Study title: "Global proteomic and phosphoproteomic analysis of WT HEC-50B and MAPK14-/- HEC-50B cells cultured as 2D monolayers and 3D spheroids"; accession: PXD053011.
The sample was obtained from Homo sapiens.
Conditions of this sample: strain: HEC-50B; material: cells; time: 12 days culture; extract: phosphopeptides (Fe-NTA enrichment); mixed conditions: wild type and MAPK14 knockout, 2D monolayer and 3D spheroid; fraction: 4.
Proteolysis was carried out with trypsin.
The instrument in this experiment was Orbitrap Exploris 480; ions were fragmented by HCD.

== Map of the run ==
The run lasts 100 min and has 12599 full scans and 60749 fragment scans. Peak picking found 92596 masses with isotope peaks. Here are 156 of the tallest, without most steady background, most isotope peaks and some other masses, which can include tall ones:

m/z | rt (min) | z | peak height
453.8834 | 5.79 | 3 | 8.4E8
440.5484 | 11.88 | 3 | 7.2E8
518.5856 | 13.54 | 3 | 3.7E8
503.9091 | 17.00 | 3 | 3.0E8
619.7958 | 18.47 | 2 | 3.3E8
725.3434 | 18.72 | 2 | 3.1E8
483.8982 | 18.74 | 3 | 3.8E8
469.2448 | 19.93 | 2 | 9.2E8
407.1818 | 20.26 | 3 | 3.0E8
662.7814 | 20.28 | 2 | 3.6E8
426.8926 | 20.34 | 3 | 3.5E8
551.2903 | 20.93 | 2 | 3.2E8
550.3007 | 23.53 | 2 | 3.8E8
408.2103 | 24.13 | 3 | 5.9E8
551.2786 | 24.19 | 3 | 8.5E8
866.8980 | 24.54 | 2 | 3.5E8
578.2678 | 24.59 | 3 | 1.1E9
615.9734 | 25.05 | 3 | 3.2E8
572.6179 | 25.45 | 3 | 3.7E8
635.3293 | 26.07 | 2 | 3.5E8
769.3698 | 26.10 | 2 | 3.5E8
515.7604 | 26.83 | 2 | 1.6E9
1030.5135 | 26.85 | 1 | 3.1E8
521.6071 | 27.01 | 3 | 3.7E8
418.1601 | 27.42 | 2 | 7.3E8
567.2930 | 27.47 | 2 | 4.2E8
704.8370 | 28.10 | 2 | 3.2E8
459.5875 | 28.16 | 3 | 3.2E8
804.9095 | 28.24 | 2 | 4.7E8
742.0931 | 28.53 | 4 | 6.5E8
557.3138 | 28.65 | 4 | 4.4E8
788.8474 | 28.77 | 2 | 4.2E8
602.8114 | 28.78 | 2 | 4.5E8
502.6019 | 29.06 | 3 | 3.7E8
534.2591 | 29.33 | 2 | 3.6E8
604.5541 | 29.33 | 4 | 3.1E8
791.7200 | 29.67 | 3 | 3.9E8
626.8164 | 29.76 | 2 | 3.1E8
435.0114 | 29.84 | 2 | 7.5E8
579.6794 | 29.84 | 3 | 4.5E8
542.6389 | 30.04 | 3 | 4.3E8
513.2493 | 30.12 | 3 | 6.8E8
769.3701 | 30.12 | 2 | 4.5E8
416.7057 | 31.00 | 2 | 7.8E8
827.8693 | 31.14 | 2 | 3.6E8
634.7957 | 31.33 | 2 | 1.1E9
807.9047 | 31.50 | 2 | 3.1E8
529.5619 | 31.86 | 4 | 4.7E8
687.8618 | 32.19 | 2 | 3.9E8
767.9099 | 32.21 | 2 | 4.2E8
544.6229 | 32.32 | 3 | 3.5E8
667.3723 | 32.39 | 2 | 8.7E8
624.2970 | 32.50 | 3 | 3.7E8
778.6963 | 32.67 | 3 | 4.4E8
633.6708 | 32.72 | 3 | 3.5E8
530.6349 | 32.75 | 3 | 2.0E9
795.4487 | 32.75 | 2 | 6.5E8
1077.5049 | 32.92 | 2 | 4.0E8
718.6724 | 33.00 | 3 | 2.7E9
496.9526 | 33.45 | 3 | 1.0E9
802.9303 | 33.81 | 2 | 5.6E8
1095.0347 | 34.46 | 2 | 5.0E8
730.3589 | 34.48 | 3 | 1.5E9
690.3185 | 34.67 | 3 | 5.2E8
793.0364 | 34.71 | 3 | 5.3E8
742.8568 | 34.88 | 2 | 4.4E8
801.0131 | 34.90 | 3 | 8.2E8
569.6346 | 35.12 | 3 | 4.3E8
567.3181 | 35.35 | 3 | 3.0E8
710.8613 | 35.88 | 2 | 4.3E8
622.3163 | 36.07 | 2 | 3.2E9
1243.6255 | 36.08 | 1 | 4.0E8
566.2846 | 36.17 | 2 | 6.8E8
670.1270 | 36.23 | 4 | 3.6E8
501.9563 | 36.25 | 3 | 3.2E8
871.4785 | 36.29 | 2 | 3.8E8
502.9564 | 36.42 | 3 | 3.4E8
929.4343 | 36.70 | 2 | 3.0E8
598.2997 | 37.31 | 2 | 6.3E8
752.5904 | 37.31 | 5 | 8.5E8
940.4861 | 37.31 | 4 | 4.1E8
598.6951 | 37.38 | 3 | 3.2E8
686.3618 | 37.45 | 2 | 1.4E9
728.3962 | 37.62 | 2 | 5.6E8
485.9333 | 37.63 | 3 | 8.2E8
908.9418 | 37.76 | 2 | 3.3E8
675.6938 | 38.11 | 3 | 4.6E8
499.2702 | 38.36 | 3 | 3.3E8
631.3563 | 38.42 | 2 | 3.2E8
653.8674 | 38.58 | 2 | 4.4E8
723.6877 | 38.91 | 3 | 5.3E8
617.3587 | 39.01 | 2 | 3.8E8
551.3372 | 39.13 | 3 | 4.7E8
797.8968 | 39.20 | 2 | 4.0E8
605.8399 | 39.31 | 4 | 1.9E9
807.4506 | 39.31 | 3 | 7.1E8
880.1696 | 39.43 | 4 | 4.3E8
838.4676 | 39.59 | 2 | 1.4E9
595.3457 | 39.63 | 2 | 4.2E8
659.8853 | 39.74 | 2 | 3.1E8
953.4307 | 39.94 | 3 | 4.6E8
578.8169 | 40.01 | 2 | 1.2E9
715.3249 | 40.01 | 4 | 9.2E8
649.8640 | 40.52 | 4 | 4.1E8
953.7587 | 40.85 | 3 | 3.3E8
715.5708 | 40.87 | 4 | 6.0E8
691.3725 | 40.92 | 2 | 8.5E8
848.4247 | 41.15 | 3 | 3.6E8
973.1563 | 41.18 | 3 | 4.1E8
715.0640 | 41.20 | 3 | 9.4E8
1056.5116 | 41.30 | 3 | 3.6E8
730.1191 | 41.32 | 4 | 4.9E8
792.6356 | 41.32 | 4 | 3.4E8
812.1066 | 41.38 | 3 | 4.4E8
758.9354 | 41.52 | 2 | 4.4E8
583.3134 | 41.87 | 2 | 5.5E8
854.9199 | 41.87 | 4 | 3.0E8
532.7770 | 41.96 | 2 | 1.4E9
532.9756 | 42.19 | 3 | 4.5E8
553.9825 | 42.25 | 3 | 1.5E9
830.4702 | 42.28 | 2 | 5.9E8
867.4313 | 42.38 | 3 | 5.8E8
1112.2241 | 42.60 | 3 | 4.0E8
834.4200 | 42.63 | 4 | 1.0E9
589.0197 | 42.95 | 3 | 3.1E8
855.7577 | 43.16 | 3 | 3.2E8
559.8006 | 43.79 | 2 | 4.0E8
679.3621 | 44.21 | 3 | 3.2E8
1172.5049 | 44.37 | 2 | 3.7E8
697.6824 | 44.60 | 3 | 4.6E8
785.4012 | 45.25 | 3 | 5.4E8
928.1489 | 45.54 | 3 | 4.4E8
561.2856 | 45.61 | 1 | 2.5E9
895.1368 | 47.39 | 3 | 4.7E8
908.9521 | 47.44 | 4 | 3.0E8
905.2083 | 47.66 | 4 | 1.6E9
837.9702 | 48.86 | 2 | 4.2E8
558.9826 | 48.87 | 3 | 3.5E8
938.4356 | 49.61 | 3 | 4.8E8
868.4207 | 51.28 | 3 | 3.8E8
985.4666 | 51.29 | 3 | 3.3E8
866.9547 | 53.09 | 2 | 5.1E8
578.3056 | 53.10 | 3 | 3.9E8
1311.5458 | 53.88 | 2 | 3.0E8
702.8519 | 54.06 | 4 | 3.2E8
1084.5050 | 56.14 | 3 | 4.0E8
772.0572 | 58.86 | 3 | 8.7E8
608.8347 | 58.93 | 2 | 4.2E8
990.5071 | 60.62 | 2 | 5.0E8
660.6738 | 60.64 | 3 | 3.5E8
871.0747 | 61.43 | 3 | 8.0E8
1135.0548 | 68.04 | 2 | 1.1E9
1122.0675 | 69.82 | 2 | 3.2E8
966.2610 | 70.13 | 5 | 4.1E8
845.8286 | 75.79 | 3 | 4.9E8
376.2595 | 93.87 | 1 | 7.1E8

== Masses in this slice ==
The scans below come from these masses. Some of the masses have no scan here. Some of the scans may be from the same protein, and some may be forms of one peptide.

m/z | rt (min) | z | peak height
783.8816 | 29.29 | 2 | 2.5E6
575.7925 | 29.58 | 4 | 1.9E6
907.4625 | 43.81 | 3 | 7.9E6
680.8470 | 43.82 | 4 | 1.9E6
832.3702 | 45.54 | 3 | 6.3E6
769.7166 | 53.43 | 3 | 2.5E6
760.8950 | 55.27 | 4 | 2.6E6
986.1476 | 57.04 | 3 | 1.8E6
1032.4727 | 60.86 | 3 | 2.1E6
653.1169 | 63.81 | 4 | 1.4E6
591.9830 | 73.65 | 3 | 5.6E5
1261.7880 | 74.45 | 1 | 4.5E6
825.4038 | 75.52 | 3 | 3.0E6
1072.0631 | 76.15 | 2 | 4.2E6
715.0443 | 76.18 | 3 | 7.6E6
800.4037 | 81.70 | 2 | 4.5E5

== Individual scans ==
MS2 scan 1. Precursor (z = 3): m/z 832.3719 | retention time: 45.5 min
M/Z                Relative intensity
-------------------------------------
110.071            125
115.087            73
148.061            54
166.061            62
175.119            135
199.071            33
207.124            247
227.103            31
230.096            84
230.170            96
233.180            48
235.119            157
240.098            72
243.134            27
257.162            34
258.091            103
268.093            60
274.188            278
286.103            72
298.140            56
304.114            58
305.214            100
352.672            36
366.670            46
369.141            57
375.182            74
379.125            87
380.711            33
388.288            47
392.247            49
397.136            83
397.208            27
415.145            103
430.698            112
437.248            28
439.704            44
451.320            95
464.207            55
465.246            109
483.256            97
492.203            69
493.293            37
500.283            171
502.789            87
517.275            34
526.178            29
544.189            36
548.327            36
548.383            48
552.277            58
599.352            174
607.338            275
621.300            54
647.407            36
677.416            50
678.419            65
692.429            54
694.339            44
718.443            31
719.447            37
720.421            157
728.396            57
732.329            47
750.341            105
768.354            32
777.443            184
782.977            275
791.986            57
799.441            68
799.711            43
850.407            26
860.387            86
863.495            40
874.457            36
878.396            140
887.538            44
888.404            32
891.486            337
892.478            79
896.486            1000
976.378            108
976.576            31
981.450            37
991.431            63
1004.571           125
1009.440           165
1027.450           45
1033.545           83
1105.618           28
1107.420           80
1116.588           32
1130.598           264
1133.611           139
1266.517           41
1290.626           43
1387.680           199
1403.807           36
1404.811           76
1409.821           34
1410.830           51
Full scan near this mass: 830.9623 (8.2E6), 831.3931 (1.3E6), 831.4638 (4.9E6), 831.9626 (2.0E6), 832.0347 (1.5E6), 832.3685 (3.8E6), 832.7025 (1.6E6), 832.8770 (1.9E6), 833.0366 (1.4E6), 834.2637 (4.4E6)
Best match: (+304.21)-C(+57.02)SS(+79.97)EQMPC(+57.02)PHPAEVPEVR isolated at M+1
Conf.: 0.98
Protein: Transcription factor HIVEP2 (HIVEP2, P31629)
Assignments: 110.071 imm. H; 175.119 y1; 207.124 int(PH-CO); 227.103 int(PE); 230.096 int(PC(+57.02)-CO); 235.119 int(PH); 257.162 y2-NH3; 258.091 int(PC(+57.02)); 274.188 y2; 298.140 int(PAE); 305.214 intact tag; 397.208 int(PAEV); 437.248 a1; 465.246 b1; 483.256 y4-NH3; 492.203 int(PC(+57.02)PH); 500.283 y4; 517.275 y9++; 552.277 b2; 599.352 y5; 621.300 b3-H3PO4; 694.339 y12++; 728.396 y6; 750.341 b4-H3PO4; 878.396 b5-H3PO4; 896.486 y8; 976.378 b5; 1009.440 b6-H3PO4; 1033.545 y9; 1107.420 b6; 1130.598 y10; 1266.517 b8-H3PO4; 1290.626 y11; 1387.680 y12

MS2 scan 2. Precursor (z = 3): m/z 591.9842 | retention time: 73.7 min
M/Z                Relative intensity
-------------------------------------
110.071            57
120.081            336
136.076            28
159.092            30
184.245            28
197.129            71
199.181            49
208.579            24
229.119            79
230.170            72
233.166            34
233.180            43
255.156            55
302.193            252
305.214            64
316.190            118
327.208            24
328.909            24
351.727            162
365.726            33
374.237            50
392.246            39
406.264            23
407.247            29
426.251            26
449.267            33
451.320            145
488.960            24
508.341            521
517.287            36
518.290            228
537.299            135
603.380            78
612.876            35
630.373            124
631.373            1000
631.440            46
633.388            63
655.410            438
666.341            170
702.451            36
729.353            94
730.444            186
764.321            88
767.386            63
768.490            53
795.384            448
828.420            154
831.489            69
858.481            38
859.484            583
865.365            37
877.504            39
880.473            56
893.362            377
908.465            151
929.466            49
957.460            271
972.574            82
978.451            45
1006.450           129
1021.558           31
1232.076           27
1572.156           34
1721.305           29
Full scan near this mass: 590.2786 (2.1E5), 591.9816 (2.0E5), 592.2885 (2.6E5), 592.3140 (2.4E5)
Best match: (+304.21)-S(+79.97)YEEIIFGK(+304.21)
Conf.: 0.99
Protein: Transcription factor HIVEP2 (HIVEP2, P31629)
Assignments: 120.081 imm. F; 136.076 imm. Y; 305.214 intact tag; 451.320 y1; 508.341 y2; 537.299 b2-H3PO4; 655.410 y3; 666.341 b3-H3PO4; 764.321 b3; 768.490 y4; 795.384 b4-H3PO4; 865.365 a4; 893.362 b4; 908.465 b5-H3PO4; 978.451 a5; 1006.450 b5; 1021.558 b6-H3PO4

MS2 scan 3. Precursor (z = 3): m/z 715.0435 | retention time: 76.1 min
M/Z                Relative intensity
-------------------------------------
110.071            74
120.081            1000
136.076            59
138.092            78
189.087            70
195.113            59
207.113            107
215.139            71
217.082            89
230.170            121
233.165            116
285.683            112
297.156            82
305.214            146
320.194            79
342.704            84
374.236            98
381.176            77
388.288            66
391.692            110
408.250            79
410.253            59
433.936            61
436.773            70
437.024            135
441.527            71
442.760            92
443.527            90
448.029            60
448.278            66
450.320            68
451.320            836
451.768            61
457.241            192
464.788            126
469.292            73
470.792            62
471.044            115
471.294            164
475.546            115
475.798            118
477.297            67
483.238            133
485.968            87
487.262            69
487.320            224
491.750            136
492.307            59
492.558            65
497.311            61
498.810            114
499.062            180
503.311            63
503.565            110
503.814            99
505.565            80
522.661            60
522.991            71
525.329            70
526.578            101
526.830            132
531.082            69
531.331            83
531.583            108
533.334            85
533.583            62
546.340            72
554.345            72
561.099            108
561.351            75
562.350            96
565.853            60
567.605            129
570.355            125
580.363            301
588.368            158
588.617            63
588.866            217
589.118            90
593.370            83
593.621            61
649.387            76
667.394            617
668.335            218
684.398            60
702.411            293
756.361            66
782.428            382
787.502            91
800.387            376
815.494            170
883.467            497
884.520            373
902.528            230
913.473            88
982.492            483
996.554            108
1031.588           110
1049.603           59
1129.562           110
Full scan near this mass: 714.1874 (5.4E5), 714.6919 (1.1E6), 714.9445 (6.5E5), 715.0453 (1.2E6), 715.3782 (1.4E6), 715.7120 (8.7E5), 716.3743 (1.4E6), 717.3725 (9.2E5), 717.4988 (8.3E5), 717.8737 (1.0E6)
Best match: (+304.21)-S(+79.97)LTNLSFLTDSEK(+304.21)
Conf.: 0.95
Protein: Neuron navigator 1 (NAV1, Q8NEY1)
Assignments: 120.081 imm. F; 189.087 int(TD-CO); 215.139 int(LT); 217.082 int(TD); 305.214 intact tag; 451.320 y1; 487.320 b2-H3PO4; 562.350 y2-H2O; 580.363 y2; 588.368 b3-H3PO4; 649.387 y3-H2O; 667.394 y3; 668.335 b3-H2O; 702.411 b4-H3PO4; 782.428 y4; 800.387 b4; 815.494 b5-H3PO4; 883.467 y5; 902.528 b6-H3PO4; 913.473 b5; 982.492 b6-H2O; 996.554 y6; 1049.603 b7-H3PO4; 1129.562 b7-H2O

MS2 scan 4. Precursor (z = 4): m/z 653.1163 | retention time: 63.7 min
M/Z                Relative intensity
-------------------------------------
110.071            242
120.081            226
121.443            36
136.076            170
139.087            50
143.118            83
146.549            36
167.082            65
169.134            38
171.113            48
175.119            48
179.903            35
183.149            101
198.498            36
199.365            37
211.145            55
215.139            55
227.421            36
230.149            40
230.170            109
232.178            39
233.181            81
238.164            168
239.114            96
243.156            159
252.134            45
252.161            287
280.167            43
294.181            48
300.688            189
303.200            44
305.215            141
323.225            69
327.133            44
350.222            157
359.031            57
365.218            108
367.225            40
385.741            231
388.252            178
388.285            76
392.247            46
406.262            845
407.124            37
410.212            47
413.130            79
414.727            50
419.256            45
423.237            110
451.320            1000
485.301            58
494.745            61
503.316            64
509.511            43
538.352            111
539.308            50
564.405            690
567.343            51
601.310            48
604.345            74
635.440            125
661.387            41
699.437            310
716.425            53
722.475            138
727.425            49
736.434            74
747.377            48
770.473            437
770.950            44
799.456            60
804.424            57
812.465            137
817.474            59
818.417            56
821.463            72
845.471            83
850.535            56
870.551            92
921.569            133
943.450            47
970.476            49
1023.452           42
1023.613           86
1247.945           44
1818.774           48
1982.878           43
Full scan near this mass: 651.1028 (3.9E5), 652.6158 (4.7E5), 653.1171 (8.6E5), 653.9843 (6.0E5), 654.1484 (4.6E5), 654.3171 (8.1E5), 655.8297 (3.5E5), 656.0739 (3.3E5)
Best match: (+304.21)-TPPVAVTS(+79.97)PITHTAQSALK(+304.21) isolated at M+2
Conf.: 0.75
Runners-up: (+304.21)-TPPVAVT(+79.97)SPITHTAQSALK(+304.21) isolated at M+2, probability 0.10; (+304.21)-TPPVAVTSPIT(+79.97)HTAQSALK(+304.21) isolated at M+2, probability 0.10
The site of the modification is ambiguous.
Protein: Neuron navigator 1 (NAV1, Q8NEY1)
Assignments, taking the likeliest candidate: 110.071 imm. H; 143.118 int(VA-CO); 171.113 int(VA); 183.149 int(PI-CO); 211.145 int(PI); 215.139 int(IT); 239.114 int(TH); 294.181 int(PPV); 305.215 intact tag; 365.218 int(PPVA); 406.262 b1; 451.320 y1; 485.301 b2-H2O; 503.316 b2; 564.405 y2; 635.440 y3; 699.437 b4; 722.475 y4; 727.425 y11-NH3++; 770.473 b5; 850.535 y5; 921.569 y6

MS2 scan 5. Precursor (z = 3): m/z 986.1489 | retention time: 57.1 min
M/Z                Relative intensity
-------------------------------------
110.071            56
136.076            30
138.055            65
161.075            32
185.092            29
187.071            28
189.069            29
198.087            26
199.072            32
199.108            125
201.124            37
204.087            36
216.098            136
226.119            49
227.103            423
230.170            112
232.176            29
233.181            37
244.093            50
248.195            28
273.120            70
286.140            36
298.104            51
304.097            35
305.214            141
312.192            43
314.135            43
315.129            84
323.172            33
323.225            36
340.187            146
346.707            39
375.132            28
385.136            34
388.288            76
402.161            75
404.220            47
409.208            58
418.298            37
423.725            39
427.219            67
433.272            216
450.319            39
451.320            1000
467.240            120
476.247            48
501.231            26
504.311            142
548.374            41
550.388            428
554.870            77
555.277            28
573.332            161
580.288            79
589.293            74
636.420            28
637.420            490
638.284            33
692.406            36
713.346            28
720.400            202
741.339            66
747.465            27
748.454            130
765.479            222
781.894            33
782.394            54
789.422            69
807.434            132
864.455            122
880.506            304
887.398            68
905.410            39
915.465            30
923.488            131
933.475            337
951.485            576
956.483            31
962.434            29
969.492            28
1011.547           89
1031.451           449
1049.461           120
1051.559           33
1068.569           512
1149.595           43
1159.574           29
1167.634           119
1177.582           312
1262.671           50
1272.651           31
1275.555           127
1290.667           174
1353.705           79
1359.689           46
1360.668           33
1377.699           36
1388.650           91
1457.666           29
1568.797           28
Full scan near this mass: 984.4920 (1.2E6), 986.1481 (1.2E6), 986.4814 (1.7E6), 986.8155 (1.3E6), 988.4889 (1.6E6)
Best match: (+304.21)-QAS(+79.97)FSGSPEISQGEVGMDQSVK(+304.21)
Conf.: 0.99
Protein: Transcription factor HIVEP2 (HIVEP2, P31629)
Assignments: 161.075 int(GM-CO); 185.092 int(SP); 187.071 int(GE); 189.069 int(GM); 198.087 int(SQ-H2O); 199.108 int(PE-CO); 201.124 int(IS); 216.098 int(SQ); 227.103 int(PE); 244.093 int(DQ); 273.120 int(SQG); 286.140 int(GEV); 304.097 int(GMD); 305.214 intact tag; 314.135 int(SPE); 315.129 int(QGE); 340.187 int(PEI); 375.132 int(MDQ); 402.161 int(SQGE); 427.219 int(SPEI); 433.272 b1; 451.320 y1; 504.311 b2; 550.388 y2; 555.277 int(PEISQ); 573.332 b3-H3PO4; 637.420 y3; 720.400 b4-H3PO4; 747.465 y4-H2O; 748.454 y4-NH3; 765.479 y4; 807.434 b5-H3PO4; 864.455 b6-H3PO4; 880.506 y5; 887.398 b5-H2O; 905.410 b5; 951.485 b7-H3PO4; 962.434 b6; 1011.547 y6; 1031.451 b7-H2O; 1049.461 b7; 1068.569 y7; 1167.634 y8; 1177.582 b9-H3PO4; 1275.555 b9; 1290.667 b10-H3PO4; 1353.705 y10; 1377.699 b11-H3PO4; 1388.650 b10; 1457.666 b11-H2O; 1568.797 y12

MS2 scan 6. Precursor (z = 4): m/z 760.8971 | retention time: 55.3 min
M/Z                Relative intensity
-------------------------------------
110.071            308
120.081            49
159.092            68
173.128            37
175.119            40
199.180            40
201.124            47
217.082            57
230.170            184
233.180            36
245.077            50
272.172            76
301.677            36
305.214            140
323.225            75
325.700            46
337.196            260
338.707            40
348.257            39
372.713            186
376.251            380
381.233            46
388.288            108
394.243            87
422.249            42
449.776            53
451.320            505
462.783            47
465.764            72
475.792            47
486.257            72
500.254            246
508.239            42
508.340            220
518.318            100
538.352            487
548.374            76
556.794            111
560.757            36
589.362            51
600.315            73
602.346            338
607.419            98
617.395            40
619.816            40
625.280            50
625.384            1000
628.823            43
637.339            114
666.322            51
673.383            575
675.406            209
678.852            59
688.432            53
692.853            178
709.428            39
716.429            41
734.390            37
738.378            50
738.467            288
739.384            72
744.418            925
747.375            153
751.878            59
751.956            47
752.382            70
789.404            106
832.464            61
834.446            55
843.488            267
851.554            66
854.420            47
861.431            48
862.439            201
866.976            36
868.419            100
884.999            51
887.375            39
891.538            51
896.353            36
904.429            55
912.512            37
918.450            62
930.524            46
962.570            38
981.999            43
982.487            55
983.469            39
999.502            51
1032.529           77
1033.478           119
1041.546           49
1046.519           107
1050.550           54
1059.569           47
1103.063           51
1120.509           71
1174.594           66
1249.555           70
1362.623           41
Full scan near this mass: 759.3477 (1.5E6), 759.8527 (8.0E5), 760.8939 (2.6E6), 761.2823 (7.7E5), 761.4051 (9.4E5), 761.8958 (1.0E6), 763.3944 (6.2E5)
Best match: (+304.21)-APEAAVSEDGK(+304.21)S(+79.97)DDELLSSK(+304.21)
Conf.: 0.99
Protein: Neuron navigator 1 (NAV1, Q8NEY1)
Assignments: 173.128 int(LS-CO); 201.124 int(LS); 217.082 int(SE); 245.077 int(ED); 305.214 intact tag; 348.257 a1; 376.251 b1; 451.320 y1; 538.352 y2; 602.346 b3; 625.384 y3; 673.383 b4; 716.429 a5; 738.467 y4; 744.418 b5; 832.464 b11++; 843.488 b6; 851.554 y5; 866.976 b12-H3PO4++; 884.999 y11-H3PO4++; 912.512 b7-H2O; 930.524 b7; 981.999 b14-H3PO4++; 1041.546 b8-H2O; 1046.519 b15-H3PO4++; 1050.550 y14-H3PO4++; 1059.569 b8; 1103.063 b16-H3PO4++; 1174.594 b9

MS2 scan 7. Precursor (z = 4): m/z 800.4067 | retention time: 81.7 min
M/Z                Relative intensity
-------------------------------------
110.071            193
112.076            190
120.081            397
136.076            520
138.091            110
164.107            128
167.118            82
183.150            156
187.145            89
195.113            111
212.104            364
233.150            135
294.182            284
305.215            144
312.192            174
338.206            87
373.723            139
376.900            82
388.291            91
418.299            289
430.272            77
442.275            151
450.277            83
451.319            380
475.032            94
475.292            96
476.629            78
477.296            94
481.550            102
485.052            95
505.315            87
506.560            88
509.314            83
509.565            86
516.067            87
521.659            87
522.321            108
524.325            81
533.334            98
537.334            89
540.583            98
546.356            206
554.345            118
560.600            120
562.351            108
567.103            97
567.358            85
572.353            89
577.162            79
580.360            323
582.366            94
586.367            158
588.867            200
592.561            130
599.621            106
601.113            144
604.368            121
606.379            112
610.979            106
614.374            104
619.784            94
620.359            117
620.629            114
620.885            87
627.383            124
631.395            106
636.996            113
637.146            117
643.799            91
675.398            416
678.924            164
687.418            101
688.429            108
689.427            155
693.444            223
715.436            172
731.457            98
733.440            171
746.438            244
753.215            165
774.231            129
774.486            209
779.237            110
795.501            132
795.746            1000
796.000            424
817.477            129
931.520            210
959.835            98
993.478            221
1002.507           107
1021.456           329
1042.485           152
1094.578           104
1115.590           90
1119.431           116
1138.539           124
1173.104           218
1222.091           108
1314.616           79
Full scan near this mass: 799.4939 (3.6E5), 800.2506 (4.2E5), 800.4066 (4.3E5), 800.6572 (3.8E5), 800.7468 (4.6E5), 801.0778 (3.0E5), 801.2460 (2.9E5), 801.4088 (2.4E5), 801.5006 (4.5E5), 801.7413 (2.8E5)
Best match: (+304.21)-LQEAANYIES(+79.97)PDRETILDPNLQATL
Conf.: 0.80
Runners-up: (+304.21)-LQEAANYIESPDRET(+79.97)ILDPNLQATL, probability 0.05
The site of the modification is ambiguous.
Protein: Neuron navigator 1 (NAV1, Q8NEY1)
Assignments, taking the likeliest candidate: 136.076 imm. Y; 233.150 y2; 305.215 intact tag; 418.299 b1; 546.356 b2; 675.398 b3; 746.438 b4; 817.477 b5; 931.520 b6; 1002.507 b15-H3PO4++; 1042.485 b15-H2O++; 1094.578 b7; 1115.590 b17-H3PO4++; 1173.104 b18-H3PO4++; 1222.091 b18++

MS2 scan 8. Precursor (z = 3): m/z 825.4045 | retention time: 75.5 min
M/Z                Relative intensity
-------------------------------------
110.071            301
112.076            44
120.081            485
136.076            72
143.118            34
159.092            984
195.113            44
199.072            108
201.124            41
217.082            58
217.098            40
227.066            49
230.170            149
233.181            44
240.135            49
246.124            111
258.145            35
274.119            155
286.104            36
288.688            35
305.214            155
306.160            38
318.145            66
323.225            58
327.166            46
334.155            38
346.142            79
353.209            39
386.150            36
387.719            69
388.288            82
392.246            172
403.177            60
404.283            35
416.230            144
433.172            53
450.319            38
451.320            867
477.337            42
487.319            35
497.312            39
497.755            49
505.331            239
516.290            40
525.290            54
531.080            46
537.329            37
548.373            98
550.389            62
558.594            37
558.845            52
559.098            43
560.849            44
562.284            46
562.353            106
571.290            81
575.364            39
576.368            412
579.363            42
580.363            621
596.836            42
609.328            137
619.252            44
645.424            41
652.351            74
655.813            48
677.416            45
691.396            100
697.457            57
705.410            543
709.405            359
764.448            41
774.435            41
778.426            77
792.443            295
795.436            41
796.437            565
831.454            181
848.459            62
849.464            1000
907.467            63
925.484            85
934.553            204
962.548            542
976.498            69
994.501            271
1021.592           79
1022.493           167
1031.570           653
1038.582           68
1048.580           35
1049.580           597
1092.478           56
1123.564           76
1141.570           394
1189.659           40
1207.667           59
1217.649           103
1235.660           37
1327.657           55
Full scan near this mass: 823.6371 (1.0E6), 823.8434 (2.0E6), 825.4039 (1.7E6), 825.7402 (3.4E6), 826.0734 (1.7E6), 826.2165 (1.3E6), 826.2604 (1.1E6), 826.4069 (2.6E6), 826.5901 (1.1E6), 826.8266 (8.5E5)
Best match: (+304.21)-SLAESGLSWFS(+79.97)ESEEK(+304.21)
Conf.: 0.99
Protein: Neuron navigator 1 (NAV1, Q8NEY1)
Assignments: 120.081 imm. F; 159.092 imm. W; 199.072 int(ES-H2O); 201.124 int(LS); 217.082 int(ES); 240.135 int(SGL-H2O); 246.124 int(SW-CO); 258.145 int(SGL); 274.119 int(SW); 305.214 intact tag; 306.160 int(WF-CO); 334.155 int(WF); 392.246 b1; 451.320 y1; 477.337 a2; 487.319 b2-H2O; 497.755 y6-H3PO4++; 505.331 b2; 548.373 a3; 562.353 y2-H2O; 571.290 y7-H3PO4++; 576.368 b3; 580.363 y2; 677.416 a4; 691.396 y3-H2O; 705.410 b4; 709.405 y3; 764.448 a5; 774.435 b5-H2O; 778.426 y4-H2O; 792.443 b5; 796.437 y4; 831.454 b6-H2O; 849.464 b6; 907.467 y5-H2O; 925.484 y5; 934.553 a7; 962.548 b7; 994.501 y6-H3PO4; 1021.592 a8; 1031.570 b8-H2O; 1049.580 b8; 1092.478 y6; 1141.570 y7-H3PO4; 1207.667 a9; 1217.649 b9-H2O; 1235.660 b9; 1327.657 y8-H3PO4

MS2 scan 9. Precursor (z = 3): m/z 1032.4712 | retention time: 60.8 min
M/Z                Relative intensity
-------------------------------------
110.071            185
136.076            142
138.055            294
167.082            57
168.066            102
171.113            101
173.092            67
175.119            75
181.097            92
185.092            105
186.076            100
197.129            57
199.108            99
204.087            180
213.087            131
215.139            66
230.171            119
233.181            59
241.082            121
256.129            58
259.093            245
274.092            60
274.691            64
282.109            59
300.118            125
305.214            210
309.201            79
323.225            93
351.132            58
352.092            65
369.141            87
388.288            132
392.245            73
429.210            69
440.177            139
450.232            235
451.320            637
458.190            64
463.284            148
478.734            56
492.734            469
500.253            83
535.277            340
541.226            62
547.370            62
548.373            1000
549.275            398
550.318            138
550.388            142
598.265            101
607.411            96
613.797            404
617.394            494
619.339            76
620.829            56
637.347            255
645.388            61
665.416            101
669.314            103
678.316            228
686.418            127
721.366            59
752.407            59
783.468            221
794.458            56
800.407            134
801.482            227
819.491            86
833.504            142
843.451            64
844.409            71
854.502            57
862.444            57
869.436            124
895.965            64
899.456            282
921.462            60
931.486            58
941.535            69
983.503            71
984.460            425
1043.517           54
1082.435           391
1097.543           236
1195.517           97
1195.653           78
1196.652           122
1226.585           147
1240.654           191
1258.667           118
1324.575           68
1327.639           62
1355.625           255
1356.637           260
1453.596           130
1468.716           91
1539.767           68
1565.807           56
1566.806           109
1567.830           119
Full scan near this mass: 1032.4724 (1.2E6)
Best match: (+304.21)-SASSYS(+79.97)DIEEIATPDSSAPSS(+79.97)PK(+304.21) isolated at M+1
Conf.: 0.99
Protein: Neuron navigator 1 (NAV1, Q8NEY1)
Assignments: 136.076 imm. Y; 167.082 int(PS-H2O); 171.113 int(TP-CO); 173.092 int(AT); 181.097 int(TP-H2O); 185.092 int(PS); 199.108 int(TP); 213.087 int(PD); 241.082 int(EE-H2O); 256.129 int(SAP); 259.093 int(EE); 274.691 y2++; 282.109 int(PDS-H2O); 300.118 int(PDS); 305.214 intact tag; 309.201 y3-H3PO4++; 352.092 int(PSS(+79.97)); 392.245 b1; 450.232 y5++; 451.320 y1; 458.190 int(PDSSA); 463.284 b2; 548.373 y2; 550.318 b3; 617.394 y3-H3PO4; 619.339 b4-H2O; 637.347 b4; 800.407 b5; 801.482 y5-H3PO4; 869.436 b6-H3PO4; 899.456 y5; 984.460 b7-H3PO4; 1082.435 b7; 1097.543 b8-H3PO4; 1195.517 b8; 1226.585 b9-H3PO4; 1258.667 y10-H3PO4; 1324.575 b9; 1355.625 b10-H3PO4; 1356.637 y10; 1453.596 b10; 1468.716 b11-H3PO4; 1539.767 b12-H3PO4

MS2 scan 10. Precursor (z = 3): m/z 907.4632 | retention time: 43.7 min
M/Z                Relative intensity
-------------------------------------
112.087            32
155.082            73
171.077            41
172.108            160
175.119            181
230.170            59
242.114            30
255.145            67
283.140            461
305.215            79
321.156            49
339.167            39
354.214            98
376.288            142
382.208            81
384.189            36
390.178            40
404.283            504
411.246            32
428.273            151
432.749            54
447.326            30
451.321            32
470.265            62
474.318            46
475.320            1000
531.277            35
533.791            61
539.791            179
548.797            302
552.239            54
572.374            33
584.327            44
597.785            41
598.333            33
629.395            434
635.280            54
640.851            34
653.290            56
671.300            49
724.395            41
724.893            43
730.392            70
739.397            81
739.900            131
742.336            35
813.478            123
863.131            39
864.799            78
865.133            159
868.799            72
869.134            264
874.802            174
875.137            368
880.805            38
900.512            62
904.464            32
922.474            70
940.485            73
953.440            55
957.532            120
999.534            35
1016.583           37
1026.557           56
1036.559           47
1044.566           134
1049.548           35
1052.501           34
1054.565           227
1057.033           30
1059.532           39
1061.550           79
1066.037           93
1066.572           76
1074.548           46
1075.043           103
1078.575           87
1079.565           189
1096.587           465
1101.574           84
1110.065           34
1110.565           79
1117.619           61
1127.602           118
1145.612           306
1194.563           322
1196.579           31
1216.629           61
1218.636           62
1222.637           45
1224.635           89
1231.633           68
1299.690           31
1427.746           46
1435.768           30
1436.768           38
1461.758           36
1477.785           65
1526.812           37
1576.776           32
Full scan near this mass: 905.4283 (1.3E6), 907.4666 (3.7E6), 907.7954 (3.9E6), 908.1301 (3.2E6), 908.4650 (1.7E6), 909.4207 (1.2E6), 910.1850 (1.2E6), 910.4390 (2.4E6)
Best match: (+304.21)-VAPGPSSGSTPGQVPGSSALSS(+79.97)PRR
Conf.: 0.85
Runners-up: (+304.21)-VAPGPSSGSTPGQVPGSSALS(+79.97)SPRR, probability 0.10
The site of the modification is ambiguous.
Protein: Neuron navigator 1 (NAV1, Q8NEY1)
Assignments, taking the likeliest candidate: 112.087 imm. R-NH3; 155.082 int(PG); 175.119 y1; 242.114 int(GPS); 283.140 int(PGQ); 305.215 intact tag; 339.167 int(PGPS); 376.288 a1; 382.208 int(PGQV); 384.189 int(TPGQ); 404.283 b1; 411.246 y3-NH3; 428.273 y3; 447.326 a2; 475.320 b2; 548.797 y11-H3PO4++; 572.374 b3; 584.327 y5-H3PO4; 597.785 y11++; 598.333 y12-H3PO4++; 629.395 b4; 739.397 y15-H3PO4++; 739.900 y15-H3PO4++ isotope; 813.478 b6; 874.802 p-H3PO4+++; 875.137 p-H3PO4+++ isotope; 900.512 b7; 957.532 b8; 999.534 y10-H3PO4; 1026.557 b9-H2O; 1044.566 b9; 1074.548 y23-H3PO4++; 1075.043 y23-H3PO4++ isotope; 1096.587 y11-H3PO4; 1110.065 y24-H3PO4++; 1110.565 y24-H3PO4++ isotope; 1117.619 a10; 1127.602 b10-H2O; 1145.612 b10; 1194.563 y11; 1299.690 b12; 1427.746 b13; 1477.785 y15-H3PO4; 1526.812 b14

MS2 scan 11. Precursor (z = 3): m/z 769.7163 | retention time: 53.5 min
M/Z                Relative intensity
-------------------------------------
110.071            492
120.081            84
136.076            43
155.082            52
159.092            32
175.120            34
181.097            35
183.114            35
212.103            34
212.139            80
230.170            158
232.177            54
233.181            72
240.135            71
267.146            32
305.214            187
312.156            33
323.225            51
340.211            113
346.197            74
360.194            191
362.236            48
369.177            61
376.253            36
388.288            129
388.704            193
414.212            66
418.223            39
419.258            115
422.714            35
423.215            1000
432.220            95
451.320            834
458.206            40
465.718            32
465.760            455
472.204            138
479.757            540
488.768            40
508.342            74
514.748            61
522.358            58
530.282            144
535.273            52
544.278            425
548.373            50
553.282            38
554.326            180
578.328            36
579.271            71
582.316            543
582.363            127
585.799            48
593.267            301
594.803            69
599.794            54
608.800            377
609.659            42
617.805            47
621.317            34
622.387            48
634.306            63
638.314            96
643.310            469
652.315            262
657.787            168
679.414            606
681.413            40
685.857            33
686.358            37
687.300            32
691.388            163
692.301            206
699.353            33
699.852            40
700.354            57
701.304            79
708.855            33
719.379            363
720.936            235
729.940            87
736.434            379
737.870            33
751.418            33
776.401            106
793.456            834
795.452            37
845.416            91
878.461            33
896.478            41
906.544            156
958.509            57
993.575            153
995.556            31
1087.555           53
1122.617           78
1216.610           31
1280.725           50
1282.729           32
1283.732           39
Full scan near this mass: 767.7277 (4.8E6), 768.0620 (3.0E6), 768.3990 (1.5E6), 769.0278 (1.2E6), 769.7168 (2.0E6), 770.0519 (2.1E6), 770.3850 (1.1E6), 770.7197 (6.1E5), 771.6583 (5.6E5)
Best match: (+304.21)-GGYHGS(+79.97)LEESLGGPMK(+304.21)
Conf.: 0.99
Protein: Transcription factor HIVEP2 (HIVEP2, P31629)
Assignments: 110.071 imm. H; 136.076 imm. Y; 155.082 int(GP); 212.103 int(GGP); 305.214 intact tag; 340.211 y3++; 360.194 b4++; 362.236 b1; 388.704 b5++; 419.258 b2; 423.215 b6-H3PO4++; 451.320 y1; 472.204 b6++; 479.757 b7-H3PO4++; 544.278 b8-H3PO4++; 554.326 a3; 582.316 b3; 582.363 y2; 593.267 b8++; 608.800 b9-H3PO4++; 652.315 b10-H3PO4++; 657.787 b9++; 679.414 y3; 691.388 a4; 692.301 b10-H2O++; 701.304 b10++; 708.855 b11-H3PO4++; 719.379 b4; 736.434 y4; 776.401 b5; 793.456 y5; 845.416 b6-H3PO4; 906.544 y6; 958.509 b7-H3PO4; 993.575 y7; 1087.555 b8-H3PO4; 1122.617 y8

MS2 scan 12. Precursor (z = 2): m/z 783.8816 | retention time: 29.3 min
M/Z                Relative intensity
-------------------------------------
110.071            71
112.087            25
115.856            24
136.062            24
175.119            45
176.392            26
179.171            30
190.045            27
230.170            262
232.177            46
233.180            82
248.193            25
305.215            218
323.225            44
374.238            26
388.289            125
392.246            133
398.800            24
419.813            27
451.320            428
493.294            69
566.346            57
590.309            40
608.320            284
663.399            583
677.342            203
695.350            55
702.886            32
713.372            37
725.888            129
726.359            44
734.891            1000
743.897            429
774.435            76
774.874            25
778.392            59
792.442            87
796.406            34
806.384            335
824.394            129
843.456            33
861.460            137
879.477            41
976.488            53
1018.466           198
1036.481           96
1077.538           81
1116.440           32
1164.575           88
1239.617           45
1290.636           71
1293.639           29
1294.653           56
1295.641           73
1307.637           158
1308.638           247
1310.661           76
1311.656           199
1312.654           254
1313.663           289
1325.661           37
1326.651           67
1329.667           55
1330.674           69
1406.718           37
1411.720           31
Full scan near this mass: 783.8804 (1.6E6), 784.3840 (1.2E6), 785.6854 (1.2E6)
Best match: (+304.21)-STDS(+79.97)EPDK(+304.21)
Conf.: 0.99
Protein: Transcription factor HIVEP2 (HIVEP2, P31629)
Assignments: 305.215 intact tag; 392.246 b1; 451.320 y1; 493.294 b2; 566.346 y2; 590.309 b3-H2O; 608.320 b3; 663.399 y3; 677.342 b4-H3PO4; 734.891 p-H3PO4++; 774.435 y4-H2O; 774.874 p-H2O++; 792.442 y4; 806.384 b5-H3PO4; 861.460 y5-H3PO4; 976.488 y6-H3PO4; 1018.466 b7-H3PO4; 1077.538 y7-H3PO4; 1116.440 b7

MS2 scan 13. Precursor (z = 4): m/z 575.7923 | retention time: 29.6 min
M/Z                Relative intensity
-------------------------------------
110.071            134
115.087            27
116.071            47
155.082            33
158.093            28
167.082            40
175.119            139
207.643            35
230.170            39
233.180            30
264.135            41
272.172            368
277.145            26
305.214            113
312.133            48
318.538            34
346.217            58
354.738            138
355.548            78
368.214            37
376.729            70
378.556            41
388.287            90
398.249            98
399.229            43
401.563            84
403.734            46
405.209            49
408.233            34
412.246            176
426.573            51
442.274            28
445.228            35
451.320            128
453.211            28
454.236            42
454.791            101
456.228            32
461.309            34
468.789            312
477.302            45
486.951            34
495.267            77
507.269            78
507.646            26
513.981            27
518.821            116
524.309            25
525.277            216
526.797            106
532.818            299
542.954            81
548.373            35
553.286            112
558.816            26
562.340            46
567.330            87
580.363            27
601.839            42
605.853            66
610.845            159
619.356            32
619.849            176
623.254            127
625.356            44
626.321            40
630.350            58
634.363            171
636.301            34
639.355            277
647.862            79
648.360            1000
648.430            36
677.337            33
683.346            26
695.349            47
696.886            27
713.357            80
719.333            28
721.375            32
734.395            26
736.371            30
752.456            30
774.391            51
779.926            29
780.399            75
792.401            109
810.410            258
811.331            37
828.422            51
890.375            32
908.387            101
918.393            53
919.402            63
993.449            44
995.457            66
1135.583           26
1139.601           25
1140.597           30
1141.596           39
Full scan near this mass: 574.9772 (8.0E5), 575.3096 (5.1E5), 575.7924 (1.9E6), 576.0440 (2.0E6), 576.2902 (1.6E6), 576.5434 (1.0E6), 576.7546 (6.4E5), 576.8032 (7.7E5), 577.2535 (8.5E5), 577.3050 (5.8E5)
Best match: (+304.21)-RGPHALQSSGPPSTPSS(+79.97)PR
Conf.: 0.95
Runners-up: (+304.21)-RGPHALQSSGPPSTPS(+79.97)SPR, probability 0.05
The site of the modification is ambiguous.
Protein: Transcription factor HIVEP2 (HIVEP2, P31629)
Assignments, taking the likeliest candidate: 110.071 imm. H; 155.082 int(GP); 158.093 y1-NH3; 175.119 y1; 272.172 y2; 305.214 intact tag; 312.133 y5++; 355.548 b7+++; 368.214 b4-NH3++; 376.729 b4++; 403.734 b5-NH3++; 412.246 b5++; 454.236 y9-H3PO4++; 468.789 b6++; 524.309 b7-NH3++; 525.277 y5-H3PO4; 532.818 b7++; 567.330 b8-H2O++; 610.845 b9-H2O++; 619.849 b9++; 623.254 y5; 626.321 y6-H3PO4; 639.355 b10-H2O++; 648.360 b10++; 696.886 b11++; 713.357 y7-H3PO4; 752.456 b4; 779.926 b13-H2O++; 810.410 y8-H3PO4; 811.331 y7; 890.375 y8-H2O; 908.387 y8

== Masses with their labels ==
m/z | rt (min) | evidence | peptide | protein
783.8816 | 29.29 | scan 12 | (+304.21)-STDS(+79.97)EPDK(+304.21) | HIVEP2
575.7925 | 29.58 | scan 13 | (+304.21)-RGPHALQSSGPPSTPSS(+79.97)PR (site uncertain) | HIVEP2
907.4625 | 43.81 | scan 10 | (+304.21)-VAPGPSSGSTPGQVPGSSALSS(+79.97)PRR (site uncertain) | NAV1
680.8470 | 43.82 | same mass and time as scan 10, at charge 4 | (+304.21)-VAPGPSSGSTPGQVPGSSALSS(+79.97)PRR (site uncertain) | NAV1
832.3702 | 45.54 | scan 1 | (+304.21)-C(+57.02)SS(+79.97)EQMPC(+57.02)PHPAEVPEVR isolated at M+1 | HIVEP2
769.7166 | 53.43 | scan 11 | (+304.21)-GGYHGS(+79.97)LEESLGGPMK(+304.21) | HIVEP2
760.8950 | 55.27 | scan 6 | (+304.21)-APEAAVSEDGK(+304.21)S(+79.97)DDELLSSK(+304.21) | NAV1
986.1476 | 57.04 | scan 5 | (+304.21)-QAS(+79.97)FSGSPEISQGEVGMDQSVK(+304.21) | HIVEP2
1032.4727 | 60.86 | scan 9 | (+304.21)-SASSYS(+79.97)DIEEIATPDSSAPSS(+79.97)PK(+304.21) isolated at M+1 | NAV1
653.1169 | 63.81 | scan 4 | (+304.21)-TPPVAVTS(+79.97)PITHTAQSALK(+304.21) isolated at M+2 (site uncertain) | NAV1
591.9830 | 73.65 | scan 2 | (+304.21)-S(+79.97)YEEIIFGK(+304.21) | HIVEP2
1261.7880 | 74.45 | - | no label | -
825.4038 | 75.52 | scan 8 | (+304.21)-SLAESGLSWFS(+79.97)ESEEK(+304.21) | NAV1
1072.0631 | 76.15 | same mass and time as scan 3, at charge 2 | (+304.21)-S(+79.97)LTNLSFLTDSEK(+304.21) | NAV1
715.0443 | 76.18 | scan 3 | (+304.21)-S(+79.97)LTNLSFLTDSEK(+304.21) | NAV1
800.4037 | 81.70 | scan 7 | (+304.21)-LQEAANYIES(+79.97)PDRETILDPNLQATL (site uncertain) | NAV1

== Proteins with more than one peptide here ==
- Scans 1, 2, 5, 11, 12 and 13: 6 peptides of Transcription factor HIVEP2 (HIVEP2, P31629). These scans cover residues 309-324, 420-428, 1030-1047, 1083-1104, 2006-2013 and 2285-2303 of its 2446 residues.
- Scans 3, 4, 6, 7, 8, 9 and 10: 7 peptides of Neuron navigator 1 (NAV1, Q8NEY1). These scans cover residues 90-102, 188-207, 464-479, 534-552, 1233-1255, 1361-1385 and 1853-1877 of its 1877 residues.